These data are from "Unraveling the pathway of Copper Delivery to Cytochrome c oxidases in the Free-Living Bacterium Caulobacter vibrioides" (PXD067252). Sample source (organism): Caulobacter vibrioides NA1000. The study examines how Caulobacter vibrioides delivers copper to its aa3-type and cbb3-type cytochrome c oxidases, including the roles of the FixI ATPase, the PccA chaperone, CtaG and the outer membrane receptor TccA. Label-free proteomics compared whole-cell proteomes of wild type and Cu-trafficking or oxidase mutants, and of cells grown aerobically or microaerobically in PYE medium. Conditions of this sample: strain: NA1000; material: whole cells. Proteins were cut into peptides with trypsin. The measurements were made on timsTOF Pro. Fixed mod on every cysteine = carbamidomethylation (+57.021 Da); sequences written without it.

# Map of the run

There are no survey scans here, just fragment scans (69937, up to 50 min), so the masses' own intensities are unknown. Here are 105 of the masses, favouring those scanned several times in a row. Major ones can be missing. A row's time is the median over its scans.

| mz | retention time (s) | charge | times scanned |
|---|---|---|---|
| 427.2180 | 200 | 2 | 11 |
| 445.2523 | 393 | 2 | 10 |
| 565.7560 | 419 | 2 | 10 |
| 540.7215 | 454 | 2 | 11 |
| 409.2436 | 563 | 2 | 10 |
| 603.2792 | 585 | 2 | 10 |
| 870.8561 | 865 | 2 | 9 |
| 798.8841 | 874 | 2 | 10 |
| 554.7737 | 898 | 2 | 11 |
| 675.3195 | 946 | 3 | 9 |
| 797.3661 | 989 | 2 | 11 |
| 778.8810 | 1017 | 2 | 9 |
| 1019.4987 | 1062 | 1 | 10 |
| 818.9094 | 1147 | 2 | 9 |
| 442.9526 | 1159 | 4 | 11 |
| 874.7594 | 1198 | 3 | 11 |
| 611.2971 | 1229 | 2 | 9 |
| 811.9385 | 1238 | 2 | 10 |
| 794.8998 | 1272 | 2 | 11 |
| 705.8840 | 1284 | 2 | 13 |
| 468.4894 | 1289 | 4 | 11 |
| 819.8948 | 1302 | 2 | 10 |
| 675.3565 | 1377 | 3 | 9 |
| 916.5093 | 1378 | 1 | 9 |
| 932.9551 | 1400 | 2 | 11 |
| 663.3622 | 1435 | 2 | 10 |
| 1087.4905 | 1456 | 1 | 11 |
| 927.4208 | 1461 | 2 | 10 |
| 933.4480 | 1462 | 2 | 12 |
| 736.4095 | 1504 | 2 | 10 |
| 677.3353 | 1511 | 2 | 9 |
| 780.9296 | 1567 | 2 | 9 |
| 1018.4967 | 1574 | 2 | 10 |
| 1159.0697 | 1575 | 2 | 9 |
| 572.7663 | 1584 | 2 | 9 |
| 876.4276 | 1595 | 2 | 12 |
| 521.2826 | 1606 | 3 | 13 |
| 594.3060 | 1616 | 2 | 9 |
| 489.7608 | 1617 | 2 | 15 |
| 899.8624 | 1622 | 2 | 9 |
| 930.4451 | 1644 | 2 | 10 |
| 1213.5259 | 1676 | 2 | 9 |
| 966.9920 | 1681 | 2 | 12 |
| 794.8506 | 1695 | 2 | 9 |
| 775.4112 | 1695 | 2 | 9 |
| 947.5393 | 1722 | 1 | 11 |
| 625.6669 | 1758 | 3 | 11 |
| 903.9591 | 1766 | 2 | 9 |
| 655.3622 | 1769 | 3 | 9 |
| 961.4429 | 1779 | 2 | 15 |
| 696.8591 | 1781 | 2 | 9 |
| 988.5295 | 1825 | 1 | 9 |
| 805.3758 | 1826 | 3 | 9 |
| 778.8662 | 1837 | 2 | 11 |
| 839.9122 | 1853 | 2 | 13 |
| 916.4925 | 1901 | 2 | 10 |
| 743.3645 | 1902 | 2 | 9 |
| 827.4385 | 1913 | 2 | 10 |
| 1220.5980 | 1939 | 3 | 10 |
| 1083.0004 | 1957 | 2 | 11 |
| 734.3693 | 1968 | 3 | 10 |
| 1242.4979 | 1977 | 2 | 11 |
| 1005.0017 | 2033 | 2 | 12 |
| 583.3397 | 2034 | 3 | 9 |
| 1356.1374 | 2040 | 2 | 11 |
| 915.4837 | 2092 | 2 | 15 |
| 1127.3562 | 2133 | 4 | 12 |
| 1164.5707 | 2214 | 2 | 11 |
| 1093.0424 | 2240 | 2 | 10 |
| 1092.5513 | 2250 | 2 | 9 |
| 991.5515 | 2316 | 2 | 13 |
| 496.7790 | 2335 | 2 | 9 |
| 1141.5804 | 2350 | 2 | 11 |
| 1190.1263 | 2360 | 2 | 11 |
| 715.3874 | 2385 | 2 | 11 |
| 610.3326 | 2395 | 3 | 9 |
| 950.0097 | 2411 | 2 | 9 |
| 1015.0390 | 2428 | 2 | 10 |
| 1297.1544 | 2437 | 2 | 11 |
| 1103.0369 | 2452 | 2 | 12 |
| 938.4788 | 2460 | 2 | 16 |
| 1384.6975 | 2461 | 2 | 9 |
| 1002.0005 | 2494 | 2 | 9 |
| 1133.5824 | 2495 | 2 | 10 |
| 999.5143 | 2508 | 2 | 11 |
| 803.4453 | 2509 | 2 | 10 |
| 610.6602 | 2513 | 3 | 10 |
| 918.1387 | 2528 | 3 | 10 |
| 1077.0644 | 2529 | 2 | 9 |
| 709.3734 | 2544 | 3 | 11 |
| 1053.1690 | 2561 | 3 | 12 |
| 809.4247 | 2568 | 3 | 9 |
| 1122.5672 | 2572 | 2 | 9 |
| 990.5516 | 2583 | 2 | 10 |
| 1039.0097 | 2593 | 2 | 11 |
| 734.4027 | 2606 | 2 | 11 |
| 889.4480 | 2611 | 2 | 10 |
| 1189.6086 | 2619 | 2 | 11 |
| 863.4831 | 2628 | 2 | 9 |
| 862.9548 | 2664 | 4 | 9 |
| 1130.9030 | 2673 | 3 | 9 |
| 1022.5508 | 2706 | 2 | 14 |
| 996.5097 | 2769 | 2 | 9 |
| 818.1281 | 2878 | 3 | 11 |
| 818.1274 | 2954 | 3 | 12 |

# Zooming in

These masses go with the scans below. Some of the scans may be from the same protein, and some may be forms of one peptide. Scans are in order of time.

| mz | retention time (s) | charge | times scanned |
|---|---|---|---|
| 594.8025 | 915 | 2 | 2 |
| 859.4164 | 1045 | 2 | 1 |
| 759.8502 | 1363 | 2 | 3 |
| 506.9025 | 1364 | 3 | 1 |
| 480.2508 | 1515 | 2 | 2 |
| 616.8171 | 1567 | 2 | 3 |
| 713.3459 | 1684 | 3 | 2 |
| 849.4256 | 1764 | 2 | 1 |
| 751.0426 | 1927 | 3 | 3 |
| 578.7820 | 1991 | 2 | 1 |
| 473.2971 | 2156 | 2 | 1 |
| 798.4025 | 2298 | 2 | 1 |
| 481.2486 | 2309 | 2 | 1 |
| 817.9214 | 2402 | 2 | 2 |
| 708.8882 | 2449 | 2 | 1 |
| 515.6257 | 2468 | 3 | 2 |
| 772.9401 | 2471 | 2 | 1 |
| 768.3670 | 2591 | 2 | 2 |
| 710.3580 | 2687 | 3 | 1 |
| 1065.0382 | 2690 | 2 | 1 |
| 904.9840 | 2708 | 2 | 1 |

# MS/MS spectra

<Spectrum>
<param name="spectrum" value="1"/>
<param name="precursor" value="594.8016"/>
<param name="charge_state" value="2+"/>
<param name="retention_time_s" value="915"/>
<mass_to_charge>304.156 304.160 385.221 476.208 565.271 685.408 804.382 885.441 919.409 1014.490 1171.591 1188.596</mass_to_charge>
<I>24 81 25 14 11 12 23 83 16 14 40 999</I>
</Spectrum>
Proposed peptide: LRDSQLGDER (prob. 0.99)
Protein: ATP-dependent protease subunit (CCNA_01522, A0A0H3C7K1)
What each peak is: p = 1188.60; b8 = 885.44; y2 = 304.16; b3 = 385.22; y7 = 804.38; y8 = 919.41; b9 = 1014.49; y4 = 476.21

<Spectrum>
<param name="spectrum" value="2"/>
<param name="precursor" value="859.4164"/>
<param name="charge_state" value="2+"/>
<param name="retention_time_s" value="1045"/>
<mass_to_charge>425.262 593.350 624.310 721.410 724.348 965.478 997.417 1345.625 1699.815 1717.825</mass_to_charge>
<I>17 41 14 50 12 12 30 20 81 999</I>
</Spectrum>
Proposed peptide: LSATNHEEDQPAHLR (prob. 0.90)
Protein: Electron transfer flavoprotein-ubiquinone oxidoreductase (fzeA, A0A0H3C7Z9)
What each peak is: p = 1717.83; y6 = 721.41; y5 = 593.35; b9 = 997.42; y11 = 1345.63; y3 = 425.26; b6 = 624.31; y8 = 965.48

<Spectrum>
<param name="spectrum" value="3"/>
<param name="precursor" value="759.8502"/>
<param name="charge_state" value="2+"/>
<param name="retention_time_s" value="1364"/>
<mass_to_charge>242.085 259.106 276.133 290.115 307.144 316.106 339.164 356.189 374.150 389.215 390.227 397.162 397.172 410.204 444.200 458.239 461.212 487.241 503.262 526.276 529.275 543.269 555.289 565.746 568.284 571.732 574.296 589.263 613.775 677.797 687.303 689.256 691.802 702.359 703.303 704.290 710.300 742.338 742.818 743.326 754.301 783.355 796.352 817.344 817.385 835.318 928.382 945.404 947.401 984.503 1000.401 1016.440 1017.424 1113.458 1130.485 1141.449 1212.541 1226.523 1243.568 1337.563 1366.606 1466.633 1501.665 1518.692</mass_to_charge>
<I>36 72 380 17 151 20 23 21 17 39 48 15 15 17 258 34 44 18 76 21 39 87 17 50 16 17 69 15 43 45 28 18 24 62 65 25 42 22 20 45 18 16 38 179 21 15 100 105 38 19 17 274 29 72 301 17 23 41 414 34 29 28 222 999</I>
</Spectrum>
Proposed peptide: FQINAQNCVHCK (prob. 0.99)
Protein: Electron transfer flavoprotein-ubiquinone oxidoreductase (fzeA, A0A0H3C7Z9)
What each peak is: p = 1518.69; y10 = 1243.57; b2 = 276.13; y9 = 1130.49; y8 = 1016.44; y3 = 444.20; y6 = 817.34; y2 = 307.14; y7 = 945.40; y7-NH3 = 928.38; y4 = 543.27; b4 = 503.26; b2-NH3 = 259.11; y9-NH3 = 1113.46; b5 = 574.30; y5 = 703.30; b6 = 702.36; y9(2+) = 565.75; b11-H2O(2+) = 677.80; y10-NH3(2+) = 613.78; b3 = 389.22; y2-NH3 = 290.12; int NCV = 374.15

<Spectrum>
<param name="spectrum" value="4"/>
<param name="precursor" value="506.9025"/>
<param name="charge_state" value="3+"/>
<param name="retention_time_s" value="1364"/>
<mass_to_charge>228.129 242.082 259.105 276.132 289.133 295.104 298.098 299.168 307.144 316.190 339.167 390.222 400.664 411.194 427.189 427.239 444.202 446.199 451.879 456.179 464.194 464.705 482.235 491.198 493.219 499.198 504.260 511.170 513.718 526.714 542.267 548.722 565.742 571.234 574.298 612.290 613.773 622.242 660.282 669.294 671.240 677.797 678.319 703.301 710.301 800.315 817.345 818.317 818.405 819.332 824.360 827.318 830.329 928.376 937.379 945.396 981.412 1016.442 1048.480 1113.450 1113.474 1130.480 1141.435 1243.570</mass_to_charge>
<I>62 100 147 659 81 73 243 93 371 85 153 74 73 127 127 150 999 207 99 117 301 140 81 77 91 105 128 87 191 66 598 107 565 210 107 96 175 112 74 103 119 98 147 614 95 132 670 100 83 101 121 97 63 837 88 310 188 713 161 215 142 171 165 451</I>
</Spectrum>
Same neutral mass as scan 3, at another charge and at about the same time. The peaks in common include scan 3's y3, y5, y6, y7, y8, y9, y9(2+) and y10.
Proposed peptide: FQINAQNCVHCK (prob. 0.99)
Protein: Electron transfer flavoprotein-ubiquinone oxidoreductase (fzeA, A0A0H3C7Z9)
What each peak is: y3 = 444.20; y7-NH3 = 928.38; y8 = 1016.44; y6 = 817.35; b2 = 276.13; y5 = 703.30; y9(2+) = 565.74; y10 = 1243.57; y2 = 307.14; y7 = 945.40; int HC = 298.10; y9-NH3 = 1113.45; y10-NH3(2+) = 613.77; y9 = 1130.48; b2-NH3 = 259.11; y6-NH3 = 800.32; b5 = 574.30; b11-H2O(2+) = 677.80; y2-H2O = 289.13; y6-NH3(2+) = 400.66

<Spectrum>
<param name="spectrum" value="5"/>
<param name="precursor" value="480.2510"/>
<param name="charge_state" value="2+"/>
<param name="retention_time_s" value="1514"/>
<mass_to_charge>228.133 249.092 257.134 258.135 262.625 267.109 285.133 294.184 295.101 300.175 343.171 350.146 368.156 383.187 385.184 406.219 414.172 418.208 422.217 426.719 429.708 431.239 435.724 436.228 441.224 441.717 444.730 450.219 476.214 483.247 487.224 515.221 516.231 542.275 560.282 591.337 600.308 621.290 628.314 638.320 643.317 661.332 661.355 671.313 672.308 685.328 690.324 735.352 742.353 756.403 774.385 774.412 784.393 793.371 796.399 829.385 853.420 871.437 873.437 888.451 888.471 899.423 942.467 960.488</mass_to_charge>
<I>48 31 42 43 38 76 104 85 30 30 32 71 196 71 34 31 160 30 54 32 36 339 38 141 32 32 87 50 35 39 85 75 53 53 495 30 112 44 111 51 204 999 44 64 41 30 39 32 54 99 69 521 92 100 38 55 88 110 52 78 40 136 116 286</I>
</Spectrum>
Proposed peptide: no confident match

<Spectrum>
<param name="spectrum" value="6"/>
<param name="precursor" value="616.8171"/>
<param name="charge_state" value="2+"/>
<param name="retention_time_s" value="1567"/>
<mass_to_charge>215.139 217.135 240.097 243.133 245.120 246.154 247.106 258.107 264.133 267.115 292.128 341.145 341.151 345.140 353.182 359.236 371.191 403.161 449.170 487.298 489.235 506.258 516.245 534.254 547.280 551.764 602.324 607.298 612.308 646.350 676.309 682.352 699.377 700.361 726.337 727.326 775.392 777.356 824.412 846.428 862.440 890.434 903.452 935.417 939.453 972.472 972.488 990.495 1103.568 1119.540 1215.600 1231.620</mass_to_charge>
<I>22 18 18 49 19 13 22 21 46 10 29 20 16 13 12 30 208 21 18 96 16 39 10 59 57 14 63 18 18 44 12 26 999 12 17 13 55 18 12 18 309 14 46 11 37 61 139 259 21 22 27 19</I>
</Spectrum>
Proposed peptide: LEQYPDQLAR (prob. 0.99)
Protein: ATP-dependent protease subunit HslV (hslV, Q9A239)
What each peak is: y6 = 699.38; y7 = 862.44; y8 = 990.50; b3 = 371.19; y8-H2O = 972.49; y4 = 487.30; y5 = 602.32; b4 = 534.25; b2 = 243.13; int QY-CO = 264.13; a4 = 506.26; y3 = 359.24; int QY = 292.13; y6-NH3 = 682.35; a2 = 215.14; y9 = 1119.54; int EQ = 258.11; int PDQ = 341.15; int EQ-H2O = 240.10; y9-NH3(2+) = 551.76; y2 = 246.15; b3-H2O = 353.18; b4-H2O = 516.25
Likely also present: MLSGAEVTEAAR, charge 2, m/z 617.81; its peaks: y5 = 547.28; y6 = 646.35; y7 = 775.39; y8 = 846.43; y9 = 903.45; y11 = 1103.57

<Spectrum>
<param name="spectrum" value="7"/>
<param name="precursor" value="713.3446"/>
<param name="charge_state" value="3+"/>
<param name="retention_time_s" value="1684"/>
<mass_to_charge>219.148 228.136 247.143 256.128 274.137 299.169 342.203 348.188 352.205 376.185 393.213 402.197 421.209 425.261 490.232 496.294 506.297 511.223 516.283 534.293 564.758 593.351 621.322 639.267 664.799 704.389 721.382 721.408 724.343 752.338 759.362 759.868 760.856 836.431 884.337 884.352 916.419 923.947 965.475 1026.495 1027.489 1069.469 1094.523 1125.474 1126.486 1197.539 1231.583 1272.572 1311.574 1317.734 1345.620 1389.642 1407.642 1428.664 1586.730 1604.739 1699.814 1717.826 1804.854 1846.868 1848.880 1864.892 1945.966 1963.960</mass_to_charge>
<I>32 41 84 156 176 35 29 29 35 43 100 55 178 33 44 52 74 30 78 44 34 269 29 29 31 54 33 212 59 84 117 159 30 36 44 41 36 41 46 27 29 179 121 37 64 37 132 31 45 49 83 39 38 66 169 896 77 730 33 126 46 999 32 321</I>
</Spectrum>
Against scan 2, this peptide measures about 420.19 Da heavier. Recurring here: scan 2's y3, y5, y6, y8 and y11.
Proposed peptide: SSVFLSATNHEEDQPAHLR (prob. 0.99)
Protein: Electron transfer flavoprotein-ubiquinone oxidoreductase (fzeA, A0A0H3C7Z9)
What each peak is: y16 = 1864.89; y14 = 1604.74; y15 = 1717.83; y17 = 1963.96; y5 = 593.35; y6 = 721.41; b4 = 421.21; b3 = 274.14; y14-H2O = 1586.73; y13(2+)+i = 759.87; b3-H2O = 256.13; y10 = 1231.58; y16-H2O = 1846.87; y9 = 1094.52; y13(2+) = 759.36; a4 = 393.21; int VF = 247.14; y11 = 1345.62; b5-H2O = 516.28; y15-H2O = 1699.81; a5 = 506.30; y12-H2O = 1428.66; y6-NH3 = 704.39; y4 = 496.29; y8 = 965.48; b5 = 534.29; y16-H2O(2+) = 923.95; y7 = 836.43; y3 = 425.26; y17-H2O = 1945.97; int VF-CO = 219.15; y11-NH3(2+) = 664.80; b6 = 621.32; b10-NH3 = 1027.49; b10-H2O = 1026.50

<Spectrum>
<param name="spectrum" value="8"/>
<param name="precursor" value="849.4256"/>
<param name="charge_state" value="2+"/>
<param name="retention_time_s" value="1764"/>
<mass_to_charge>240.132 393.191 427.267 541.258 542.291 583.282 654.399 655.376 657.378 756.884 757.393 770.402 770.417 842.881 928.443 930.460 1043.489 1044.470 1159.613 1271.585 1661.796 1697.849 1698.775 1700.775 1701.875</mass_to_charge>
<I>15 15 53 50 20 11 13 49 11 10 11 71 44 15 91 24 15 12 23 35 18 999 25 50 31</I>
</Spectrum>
Proposed peptide: GQKIDLDPDIENGAGR (prob. 0.90)
Protein: Uncharacterized protein (CCNA_01480, A0A0H3C815)
What each peak is: p = 1697.85; y9 = 928.44; b7 = 770.40; b4 = 427.27; b6 = 655.38; y12 = 1271.59; b5 = 542.29; y14(2+) = 756.88

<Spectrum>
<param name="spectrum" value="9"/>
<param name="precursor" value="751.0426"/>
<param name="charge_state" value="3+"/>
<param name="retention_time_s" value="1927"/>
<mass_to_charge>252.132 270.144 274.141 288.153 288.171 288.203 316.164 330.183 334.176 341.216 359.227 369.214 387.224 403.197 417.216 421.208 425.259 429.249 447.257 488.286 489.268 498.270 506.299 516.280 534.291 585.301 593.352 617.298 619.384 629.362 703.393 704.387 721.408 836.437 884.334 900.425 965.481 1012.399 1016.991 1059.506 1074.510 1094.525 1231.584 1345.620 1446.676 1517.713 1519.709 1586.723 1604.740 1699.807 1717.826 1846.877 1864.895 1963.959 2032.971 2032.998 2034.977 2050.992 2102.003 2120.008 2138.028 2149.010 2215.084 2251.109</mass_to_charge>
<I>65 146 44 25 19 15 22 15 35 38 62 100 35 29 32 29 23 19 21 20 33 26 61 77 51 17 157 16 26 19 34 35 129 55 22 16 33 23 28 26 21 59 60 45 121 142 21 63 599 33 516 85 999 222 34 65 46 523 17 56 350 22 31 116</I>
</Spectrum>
Against scan 7, this peptide measures about 113.09 Da heavier. Recurring here: that scan's y8, y9, y10, y11, y14, y15, y16 and y17. Shifted by that mass: that scan's b3 to 387.22 (b4 here), b4 to 534.29 (b5 here).
Proposed peptide: LSSVFLSATNHEEDQPAHLR (prob. 0.99)
Protein: Electron transfer flavoprotein-ubiquinone oxidoreductase (fzeA, A0A0H3C7Z9)
What each peak is: y16 = 1864.90; y14 = 1604.74; y18 = 2050.99; y15 = 1717.83; y19 = 2138.03; y17 = 1963.96; y5 = 593.35; b3-H2O = 270.14; y13 = 1517.71; y6 = 721.41; y12 = 1446.68; p = 2251.11; b4-H2O = 369.21; y16-H2O = 1846.88; b5-H2O = 516.28; y14-H2O = 1586.72; a4 = 359.23; a5 = 506.30; y10 = 1231.58; y9 = 1094.53; y19-H2O = 2120.01; y7 = 836.44; b5 = 534.29; y11 = 1345.62; int SSV = 274.14; y6-NH3 = 704.39; b4 = 387.22; int SVF = 334.18; y18-H2O = 2032.97; y15-H2O = 1699.81; y8 = 965.48; int SSVF = 421.21; y18-H2O(2+) = 1016.99; b3 = 288.15; y3 = 425.26; int SVF-H2O = 316.16; int SVFL = 447.26; b6-H2O = 629.36; y2 = 288.20

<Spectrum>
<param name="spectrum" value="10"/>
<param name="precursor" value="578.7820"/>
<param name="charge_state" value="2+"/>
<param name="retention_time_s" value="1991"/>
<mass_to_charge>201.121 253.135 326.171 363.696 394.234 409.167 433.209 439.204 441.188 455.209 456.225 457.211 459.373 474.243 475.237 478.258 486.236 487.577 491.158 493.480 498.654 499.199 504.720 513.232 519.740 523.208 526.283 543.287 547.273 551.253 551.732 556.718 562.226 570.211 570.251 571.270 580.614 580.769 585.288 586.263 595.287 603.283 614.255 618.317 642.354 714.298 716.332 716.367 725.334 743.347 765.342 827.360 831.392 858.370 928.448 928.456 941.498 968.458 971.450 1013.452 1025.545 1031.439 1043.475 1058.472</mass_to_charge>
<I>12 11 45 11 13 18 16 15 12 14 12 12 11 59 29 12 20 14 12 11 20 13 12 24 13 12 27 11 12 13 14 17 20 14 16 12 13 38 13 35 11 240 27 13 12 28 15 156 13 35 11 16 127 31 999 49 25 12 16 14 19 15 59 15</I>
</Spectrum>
Proposed peptide: LDPDIENGAGR (prob. 0.99)
Protein: Uncharacterized protein (CCNA_01480, A0A0H3C815)
What each peak is: y9 = 928.45; y6 = 603.28; y7 = 716.37; y8 = 831.39; y5 = 474.24; y10 = 1043.48; b3 = 326.17; y6-NH3 = 586.26; y10-H2O(2+) = 513.23; a2 = 201.12; y5-NH3 = 457.21

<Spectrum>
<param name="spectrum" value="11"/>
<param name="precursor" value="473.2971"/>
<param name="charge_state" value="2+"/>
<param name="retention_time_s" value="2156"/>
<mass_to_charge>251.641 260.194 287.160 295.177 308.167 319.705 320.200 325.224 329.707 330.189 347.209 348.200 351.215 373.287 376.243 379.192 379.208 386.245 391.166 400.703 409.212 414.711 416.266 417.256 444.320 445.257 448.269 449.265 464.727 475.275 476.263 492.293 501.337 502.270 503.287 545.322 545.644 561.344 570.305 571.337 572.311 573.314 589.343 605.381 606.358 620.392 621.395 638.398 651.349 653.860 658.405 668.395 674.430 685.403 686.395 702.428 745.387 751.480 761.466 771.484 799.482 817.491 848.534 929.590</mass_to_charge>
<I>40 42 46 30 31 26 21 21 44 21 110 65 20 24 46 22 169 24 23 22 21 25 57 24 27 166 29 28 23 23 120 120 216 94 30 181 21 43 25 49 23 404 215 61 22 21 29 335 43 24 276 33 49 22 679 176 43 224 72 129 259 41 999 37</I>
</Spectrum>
Proposed peptide: PPLHGALLK (prob. 0.99)
Protein: ATP-dependent protease subunit (CCNA_01522, A0A0H3C7K1)
What each peak is: y8 = 848.53; b7 = 686.40; b6 = 573.31; y6 = 638.40; a7 = 658.41; b8 = 799.48; y7 = 751.48; y5 = 501.34; int PLHGAL = 589.34; a6 = 545.32; int LHGA = 379.21; b4 = 445.26; a8 = 771.48; int PLHGA = 476.26; b5 = 502.27; int PLH = 348.20; b6(2+) = 287.16; y7(2+) = 376.24; y2 = 260.19; b5(2+) = 251.64; b7-H2O = 668.40; y4 = 444.32; y6(2+) = 319.71; y3 = 373.29

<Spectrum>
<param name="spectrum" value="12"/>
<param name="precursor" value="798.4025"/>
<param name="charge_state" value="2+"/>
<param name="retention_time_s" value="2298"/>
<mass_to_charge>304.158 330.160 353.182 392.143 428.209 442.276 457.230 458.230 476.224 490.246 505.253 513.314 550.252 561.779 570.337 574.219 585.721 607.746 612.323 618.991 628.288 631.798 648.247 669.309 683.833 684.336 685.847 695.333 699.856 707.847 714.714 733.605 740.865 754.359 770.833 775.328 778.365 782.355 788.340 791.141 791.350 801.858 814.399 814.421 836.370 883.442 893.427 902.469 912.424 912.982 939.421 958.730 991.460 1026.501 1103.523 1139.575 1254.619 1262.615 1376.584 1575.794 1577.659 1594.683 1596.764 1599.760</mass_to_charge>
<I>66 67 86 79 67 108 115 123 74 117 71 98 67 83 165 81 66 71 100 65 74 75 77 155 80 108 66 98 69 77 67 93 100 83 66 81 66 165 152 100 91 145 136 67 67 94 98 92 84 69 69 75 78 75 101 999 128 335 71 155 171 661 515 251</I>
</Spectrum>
Proposed peptide: IDLDPDIEN(deam)GAGRIP (prob. 0.95)
Protein: Uncharacterized protein (CCNA_01480, A0A0H3C815)
What each peak is: y11 = 1139.58; y6 = 570.34; b6 = 669.31; y8 = 814.40; y12 = 1254.62; b4 = 457.23; y4 = 442.28; b13(2+) = 684.34; b14(2+) = 740.87; y5 = 513.31; b8-H2O = 893.43; y11-NH3(2+) = 561.78

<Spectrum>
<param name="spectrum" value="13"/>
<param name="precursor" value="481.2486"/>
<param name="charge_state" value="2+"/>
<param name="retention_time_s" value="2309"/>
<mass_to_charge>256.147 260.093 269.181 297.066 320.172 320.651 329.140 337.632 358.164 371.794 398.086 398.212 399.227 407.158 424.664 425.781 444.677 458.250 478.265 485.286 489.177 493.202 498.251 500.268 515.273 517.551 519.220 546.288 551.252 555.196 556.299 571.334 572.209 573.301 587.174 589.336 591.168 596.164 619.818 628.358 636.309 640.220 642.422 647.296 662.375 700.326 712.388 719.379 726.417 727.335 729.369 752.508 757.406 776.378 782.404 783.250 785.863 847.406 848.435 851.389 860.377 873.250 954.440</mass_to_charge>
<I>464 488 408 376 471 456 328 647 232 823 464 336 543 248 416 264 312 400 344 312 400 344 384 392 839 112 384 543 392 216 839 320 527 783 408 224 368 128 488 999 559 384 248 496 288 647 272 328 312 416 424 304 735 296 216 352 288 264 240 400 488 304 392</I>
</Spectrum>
Proposed peptide: GFELGPWR (prob. 0.90)
Protein: Anti-sigma factor, ChrR-family (chrR, A0A0H3C6C8)
What each peak is: y5 = 628.36; y4 = 515.27; y6 = 757.41; y3 = 458.25; y4-NH3 = 498.25

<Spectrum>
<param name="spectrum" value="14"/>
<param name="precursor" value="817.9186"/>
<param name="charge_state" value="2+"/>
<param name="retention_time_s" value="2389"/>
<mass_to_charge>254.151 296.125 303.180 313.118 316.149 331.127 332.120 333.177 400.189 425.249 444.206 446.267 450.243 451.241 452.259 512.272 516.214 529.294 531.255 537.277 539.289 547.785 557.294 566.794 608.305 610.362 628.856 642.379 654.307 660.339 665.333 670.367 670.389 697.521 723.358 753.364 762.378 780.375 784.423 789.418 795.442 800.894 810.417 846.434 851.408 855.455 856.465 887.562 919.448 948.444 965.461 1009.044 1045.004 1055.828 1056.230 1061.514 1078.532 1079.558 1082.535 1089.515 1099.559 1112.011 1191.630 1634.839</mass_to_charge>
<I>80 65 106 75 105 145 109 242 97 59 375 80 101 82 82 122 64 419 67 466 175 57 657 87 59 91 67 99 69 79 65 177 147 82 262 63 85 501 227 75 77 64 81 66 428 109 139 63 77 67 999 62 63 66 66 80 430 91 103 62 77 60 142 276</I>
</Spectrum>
Proposed peptide: LSDQLINAGWSFQR (prob. 0.99)
Protein: Uncharacterized protein (CCNA_01480, A0A0H3C815)
What each peak is: y8 = 965.46; b5 = 557.29; y6 = 780.38; y4 = 537.28; y9 = 1078.53; y7 = 851.41; a5 = 529.29; b4 = 444.21; y5 = 723.36; b7 = 784.42; b6 = 670.37; b5-H2O = 539.29; y10 = 1191.63; b8 = 855.46; y2 = 303.18; b3 = 316.15; y3 = 450.24; a6 = 642.38; y6-H2O = 762.38; y9-NH3 = 1061.51; y11(2+) = 660.34; y9-NH3(2+) = 531.26; y8-NH3 = 948.44

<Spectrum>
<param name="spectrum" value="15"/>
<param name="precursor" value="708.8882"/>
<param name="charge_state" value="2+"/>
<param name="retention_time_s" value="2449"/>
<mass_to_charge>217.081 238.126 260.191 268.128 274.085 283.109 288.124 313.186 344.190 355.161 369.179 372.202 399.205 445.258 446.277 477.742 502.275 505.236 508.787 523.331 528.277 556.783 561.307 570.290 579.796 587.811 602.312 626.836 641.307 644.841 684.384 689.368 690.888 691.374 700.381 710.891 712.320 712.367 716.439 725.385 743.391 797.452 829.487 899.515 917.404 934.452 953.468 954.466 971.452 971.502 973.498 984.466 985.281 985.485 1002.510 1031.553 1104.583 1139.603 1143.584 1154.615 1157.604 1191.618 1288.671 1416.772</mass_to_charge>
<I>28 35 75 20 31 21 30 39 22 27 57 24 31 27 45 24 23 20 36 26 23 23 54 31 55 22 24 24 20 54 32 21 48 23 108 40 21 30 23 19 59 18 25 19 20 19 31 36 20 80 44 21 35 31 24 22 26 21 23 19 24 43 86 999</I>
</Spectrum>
Proposed peptide: KPSTSELLDWLK (prob. 0.99)
Protein: ATP-dependent protease subunit (CCNA_01522, A0A0H3C7K1)
What each peak is: p = 1416.77; p-NH3(2+) = 700.38; y11 = 1288.67; b9 = 971.50; b7 = 743.39; y4 = 561.31; y11(2+) = 644.84; y3 = 446.28; y10 = 1191.62; b3 = 313.19; b9-NH3 = 954.47; b10-H2O(2+) = 570.29; y9 = 1104.58; b7(2+) = 372.20; b9-NH3(2+) = 477.74; b11-H2O(2+) = 626.84; y8(2+) = 502.28; int LLDW = 528.28; y10-NH3(2+) = 587.81; b7-H2O = 725.39

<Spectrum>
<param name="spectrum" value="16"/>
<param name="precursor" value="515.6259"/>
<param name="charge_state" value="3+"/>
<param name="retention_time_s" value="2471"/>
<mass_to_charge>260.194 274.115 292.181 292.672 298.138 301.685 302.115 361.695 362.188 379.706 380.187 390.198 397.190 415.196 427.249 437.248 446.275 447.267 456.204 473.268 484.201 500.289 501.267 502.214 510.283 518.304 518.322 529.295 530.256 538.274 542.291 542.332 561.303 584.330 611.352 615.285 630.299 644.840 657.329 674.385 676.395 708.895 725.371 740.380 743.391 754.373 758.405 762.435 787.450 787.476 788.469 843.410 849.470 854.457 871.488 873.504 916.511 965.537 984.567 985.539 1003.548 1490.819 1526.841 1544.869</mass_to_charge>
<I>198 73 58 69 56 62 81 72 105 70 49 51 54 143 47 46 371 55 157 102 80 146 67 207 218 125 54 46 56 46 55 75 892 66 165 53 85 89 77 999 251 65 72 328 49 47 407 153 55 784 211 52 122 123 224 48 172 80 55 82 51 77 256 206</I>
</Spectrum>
Relative to scan 15, this peptide measures about 128.09 Da heavier. Recurring here: scan 15's y3, y4 and y11(2+). Moved by the same mass: that scan's b7 to 871.49 (b8 here).
Proposed peptide: KKPSTSELLDWLK (prob. 0.99)
Protein: ATP-dependent protease subunit (CCNA_01522, A0A0H3C7K1)
What each peak is: y5 = 674.39; y4 = 561.30; y6 = 787.48; b7 = 758.41; y3 = 446.28; b7-H2O = 740.38; b8 = 871.49; int PSTSE = 502.21; p = 1544.87; y2 = 260.19; y7 = 916.51; b6-H2O = 611.35; int LDW = 415.20; b8-NH3 = 854.46; y11(2+) = 644.84; y8-H2O = 985.54; int DW = 302.12; b5 = 542.33; b7(2+) = 379.71; y12(2+) = 708.90; b9 = 984.57; y8 = 1003.55; b8-H2O(2+) = 427.25

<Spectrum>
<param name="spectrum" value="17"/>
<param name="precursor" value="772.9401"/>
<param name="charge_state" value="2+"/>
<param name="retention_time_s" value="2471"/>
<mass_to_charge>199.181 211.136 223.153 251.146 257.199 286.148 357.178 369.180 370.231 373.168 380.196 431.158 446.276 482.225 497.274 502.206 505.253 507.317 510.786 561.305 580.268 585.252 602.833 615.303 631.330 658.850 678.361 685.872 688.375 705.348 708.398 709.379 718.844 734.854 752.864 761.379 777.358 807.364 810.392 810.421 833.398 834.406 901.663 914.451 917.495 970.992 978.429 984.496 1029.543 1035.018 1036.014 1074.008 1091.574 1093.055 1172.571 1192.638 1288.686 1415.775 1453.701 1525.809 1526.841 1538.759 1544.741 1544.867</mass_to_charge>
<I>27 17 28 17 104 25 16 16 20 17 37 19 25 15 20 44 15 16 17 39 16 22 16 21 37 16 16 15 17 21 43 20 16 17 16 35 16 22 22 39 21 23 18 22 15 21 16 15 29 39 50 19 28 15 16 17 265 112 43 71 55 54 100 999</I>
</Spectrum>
Relative to scan 15, the neutral mass is about 128.10 Da heavier. Shared peaks include that scan's y3, y4 and y11.
Proposed peptide: KKPSTSELLDWLK (prob. 0.90)
Protein: ATP-dependent protease subunit (CCNA_01522, A0A0H3C7K1)
What each peak is: p = 1544.87; y11 = 1288.69; b2 = 257.20; y4 = 561.31; y3 = 446.28

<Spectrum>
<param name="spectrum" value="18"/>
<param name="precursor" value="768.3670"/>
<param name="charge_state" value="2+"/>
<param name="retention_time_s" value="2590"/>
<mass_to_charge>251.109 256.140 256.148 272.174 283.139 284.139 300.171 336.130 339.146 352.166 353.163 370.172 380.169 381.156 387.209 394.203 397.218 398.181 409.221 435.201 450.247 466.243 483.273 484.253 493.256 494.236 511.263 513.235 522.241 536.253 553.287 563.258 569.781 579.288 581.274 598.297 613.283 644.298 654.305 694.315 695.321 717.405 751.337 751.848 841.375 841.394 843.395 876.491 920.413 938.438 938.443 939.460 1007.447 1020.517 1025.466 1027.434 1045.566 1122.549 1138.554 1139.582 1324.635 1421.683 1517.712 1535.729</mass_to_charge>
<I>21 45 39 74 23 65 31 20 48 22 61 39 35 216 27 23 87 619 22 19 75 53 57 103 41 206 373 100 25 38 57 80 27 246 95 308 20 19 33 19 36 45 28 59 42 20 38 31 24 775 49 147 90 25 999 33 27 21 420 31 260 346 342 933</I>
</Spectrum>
Proposed peptide: NPWLSPFDEFQR (prob. 0.99)
Protein: Electron transfer flavoprotein-ubiquinone oxidoreductase (fzeA, A0A0H3C7Z9)
What each peak is: y8 = 1025.47; p = 1535.73; y7 = 938.44; b3 = 398.18; y9 = 1138.55; b4 = 511.26; y11 = 1421.68; b5 = 598.30; y10 = 1324.64; y4 = 579.29; b3-NH3 = 381.16; b4-NH3 = 494.24; int PWLS = 484.25; y8(2+) = 513.24; b5-NH3 = 581.27; y8-H2O = 1007.45; y3 = 450.25; int WL-CO = 272.17; int PW = 284.14; a4 = 483.27; y6 = 841.38; b4-H2O = 493.26; b3-H2O = 380.17; y10-NH3(2+) = 654.31; int WL = 300.17; y9(2+) = 569.78; y7-H2O = 920.41; y5 = 694.32

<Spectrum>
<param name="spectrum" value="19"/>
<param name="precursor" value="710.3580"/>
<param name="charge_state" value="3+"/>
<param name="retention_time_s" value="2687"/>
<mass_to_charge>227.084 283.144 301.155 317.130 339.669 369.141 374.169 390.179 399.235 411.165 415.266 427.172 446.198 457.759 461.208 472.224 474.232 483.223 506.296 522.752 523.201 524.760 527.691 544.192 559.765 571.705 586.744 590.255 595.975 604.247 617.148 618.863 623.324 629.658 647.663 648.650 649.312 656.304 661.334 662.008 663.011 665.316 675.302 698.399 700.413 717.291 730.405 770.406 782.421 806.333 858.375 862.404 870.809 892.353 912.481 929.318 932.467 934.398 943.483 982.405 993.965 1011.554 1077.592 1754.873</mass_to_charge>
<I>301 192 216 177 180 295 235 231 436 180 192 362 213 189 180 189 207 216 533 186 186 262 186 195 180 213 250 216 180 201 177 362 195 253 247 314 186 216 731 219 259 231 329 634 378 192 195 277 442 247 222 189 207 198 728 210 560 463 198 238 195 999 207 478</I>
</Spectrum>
Proposed peptide: FPEAETMQAIVDVHFPGIK (prob. 0.90)
Protein: ATP-dependent protease subunit (CCNA_01522, A0A0H3C7K1)
What each peak is: y9 = 1011.55; y18(3+) = 661.33; y8 = 912.48; y6 = 698.40; b8 = 934.40; y7(2+) = 399.24; b6 = 675.30; b7 = 806.33; b3 = 374.17

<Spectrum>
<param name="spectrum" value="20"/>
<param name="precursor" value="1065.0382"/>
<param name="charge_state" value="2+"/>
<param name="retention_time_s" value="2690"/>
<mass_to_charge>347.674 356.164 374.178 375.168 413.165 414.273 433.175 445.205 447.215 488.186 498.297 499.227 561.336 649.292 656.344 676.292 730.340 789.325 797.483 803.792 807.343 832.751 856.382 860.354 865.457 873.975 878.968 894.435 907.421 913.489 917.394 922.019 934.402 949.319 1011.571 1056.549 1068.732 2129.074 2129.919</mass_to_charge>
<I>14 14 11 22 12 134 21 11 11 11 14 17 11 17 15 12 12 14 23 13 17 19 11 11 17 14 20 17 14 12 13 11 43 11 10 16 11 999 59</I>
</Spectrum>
Same neutral mass as scan 19, at another charge and at about the same time. Recurring here: that scan's b3, b8 and y9.
Proposed peptide: FPEAETMQAIVDVHFPGIK (prob. 0.90)
Protein: ATP-dependent protease subunit (CCNA_01522, A0A0H3C7K1)
What each peak is: p = 2129.07; y4 = 414.27; b8 = 934.40; y7 = 797.48; p-NH3(2+) = 1056.55; b3-H2O = 356.16; b3 = 374.18; b4 = 445.21; y5 = 561.34; y9 = 1011.57

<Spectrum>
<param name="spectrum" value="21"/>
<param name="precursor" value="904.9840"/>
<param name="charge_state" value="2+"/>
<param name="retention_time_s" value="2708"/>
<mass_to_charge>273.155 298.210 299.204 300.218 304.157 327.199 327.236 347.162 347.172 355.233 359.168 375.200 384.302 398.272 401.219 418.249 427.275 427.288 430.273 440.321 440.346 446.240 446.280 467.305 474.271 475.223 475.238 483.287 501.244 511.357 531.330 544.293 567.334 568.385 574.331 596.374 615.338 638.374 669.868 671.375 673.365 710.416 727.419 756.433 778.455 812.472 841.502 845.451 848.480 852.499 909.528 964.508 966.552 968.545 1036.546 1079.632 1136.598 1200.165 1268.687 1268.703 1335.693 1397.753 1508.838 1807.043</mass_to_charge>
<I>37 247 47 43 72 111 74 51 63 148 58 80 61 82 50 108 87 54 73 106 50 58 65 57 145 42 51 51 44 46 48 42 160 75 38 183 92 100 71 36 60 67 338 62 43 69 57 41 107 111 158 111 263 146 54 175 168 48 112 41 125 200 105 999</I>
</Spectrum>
Proposed peptide: VVAGFAGATADAFTLIER (prob. 0.90)
Protein: ATP-dependent protease subunit HslV (hslV, Q9A239)
What each peak is: y10 = 1136.60; b5 = 474.27; y13 = 1335.69; b4 = 327.20; y8 = 964.51; y2 = 304.16; b8 = 673.37; y6 = 778.46; b10 = 845.45
Likely also present: IALIGAGMIGGTLAHIAAR, charge 2, m/z 903.53; its peaks: b3 = 298.21; y4 = 430.27; y5 = 567.33; b7 = 596.37; y6 = 638.37; b8 = 727.42; y8 = 852.50; y9 = 909.53; y10 = 966.55; y11 = 1079.63; y16 = 1508.84

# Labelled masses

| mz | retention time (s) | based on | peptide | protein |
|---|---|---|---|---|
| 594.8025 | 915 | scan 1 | LRDSQLGDER | ATP-dependent protease subunit (A0A0H3C7K1) |
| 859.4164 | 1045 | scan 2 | LSATNHEEDQPAHLR | fzeA |
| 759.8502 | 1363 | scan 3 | FQINAQNCVHCK | fzeA |
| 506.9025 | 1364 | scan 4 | FQINAQNCVHCK | fzeA |
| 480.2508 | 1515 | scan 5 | not assigned | - |
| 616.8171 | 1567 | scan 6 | LEQYPDQLAR | hslV |
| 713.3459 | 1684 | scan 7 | SSVFLSATNHEEDQPAHLR | fzeA |
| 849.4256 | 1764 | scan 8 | GQKIDLDPDIENGAGR | Uncharacterized protein (A0A0H3C815) |
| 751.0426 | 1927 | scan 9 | LSSVFLSATNHEEDQPAHLR | fzeA |
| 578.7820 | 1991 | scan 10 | LDPDIENGAGR | Uncharacterized protein (A0A0H3C815) |
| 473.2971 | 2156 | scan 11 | PPLHGALLK | ATP-dependent protease subunit (A0A0H3C7K1) |
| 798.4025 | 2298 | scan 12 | IDLDPDIEN(deam)GAGRIP | Uncharacterized protein (A0A0H3C815) |
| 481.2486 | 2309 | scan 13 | GFELGPWR | chrR |
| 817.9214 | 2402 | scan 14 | LSDQLINAGWSFQR | Uncharacterized protein (A0A0H3C815) |
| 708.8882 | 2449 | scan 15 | KPSTSELLDWLK | ATP-dependent protease subunit (A0A0H3C7K1) |
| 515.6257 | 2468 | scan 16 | KKPSTSELLDWLK | ATP-dependent protease subunit (A0A0H3C7K1) |
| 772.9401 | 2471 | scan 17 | KKPSTSELLDWLK | ATP-dependent protease subunit (A0A0H3C7K1) |
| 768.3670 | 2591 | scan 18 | NPWLSPFDEFQR | fzeA |
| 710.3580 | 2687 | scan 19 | FPEAETMQAIVDVHFPGIK | ATP-dependent protease subunit (A0A0H3C7K1) |
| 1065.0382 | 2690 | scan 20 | FPEAETMQAIVDVHFPGIK | ATP-dependent protease subunit (A0A0H3C7K1) |
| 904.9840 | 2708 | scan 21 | VVAGFAGATADAFTLIER | hslV |

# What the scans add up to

- Scans 1, 11, 15, 16, 17, 19 and 20: 5 peptides of ATP-dependent protease subunit (CCNA_01522, A0A0H3C7K1). These scans cover residues 80-89, 181-199, 221-233 and 255-263 of its 289 residues.
- Scans 2, 3, 4, 7, 9 and 18: 5 peptides of Electron transfer flavoprotein-ubiquinone oxidoreductase (fzeA, A0A0H3C7Z9). These scans cover residues 273-284, 460-479 and 520-531 of its 558 residues.
- Scans 6 and 21: 2 peptides of ATP-dependent protease subunit HslV (hslV, Q9A239). These scans cover residues 55-72 and 77-86 of its 188 residues.
- Scans 8, 10, 12 and 14: 4 peptides of Uncharacterized protein (CCNA_01480, A0A0H3C815). These scans cover residues 48-61 and 118-135 of its 135 residues.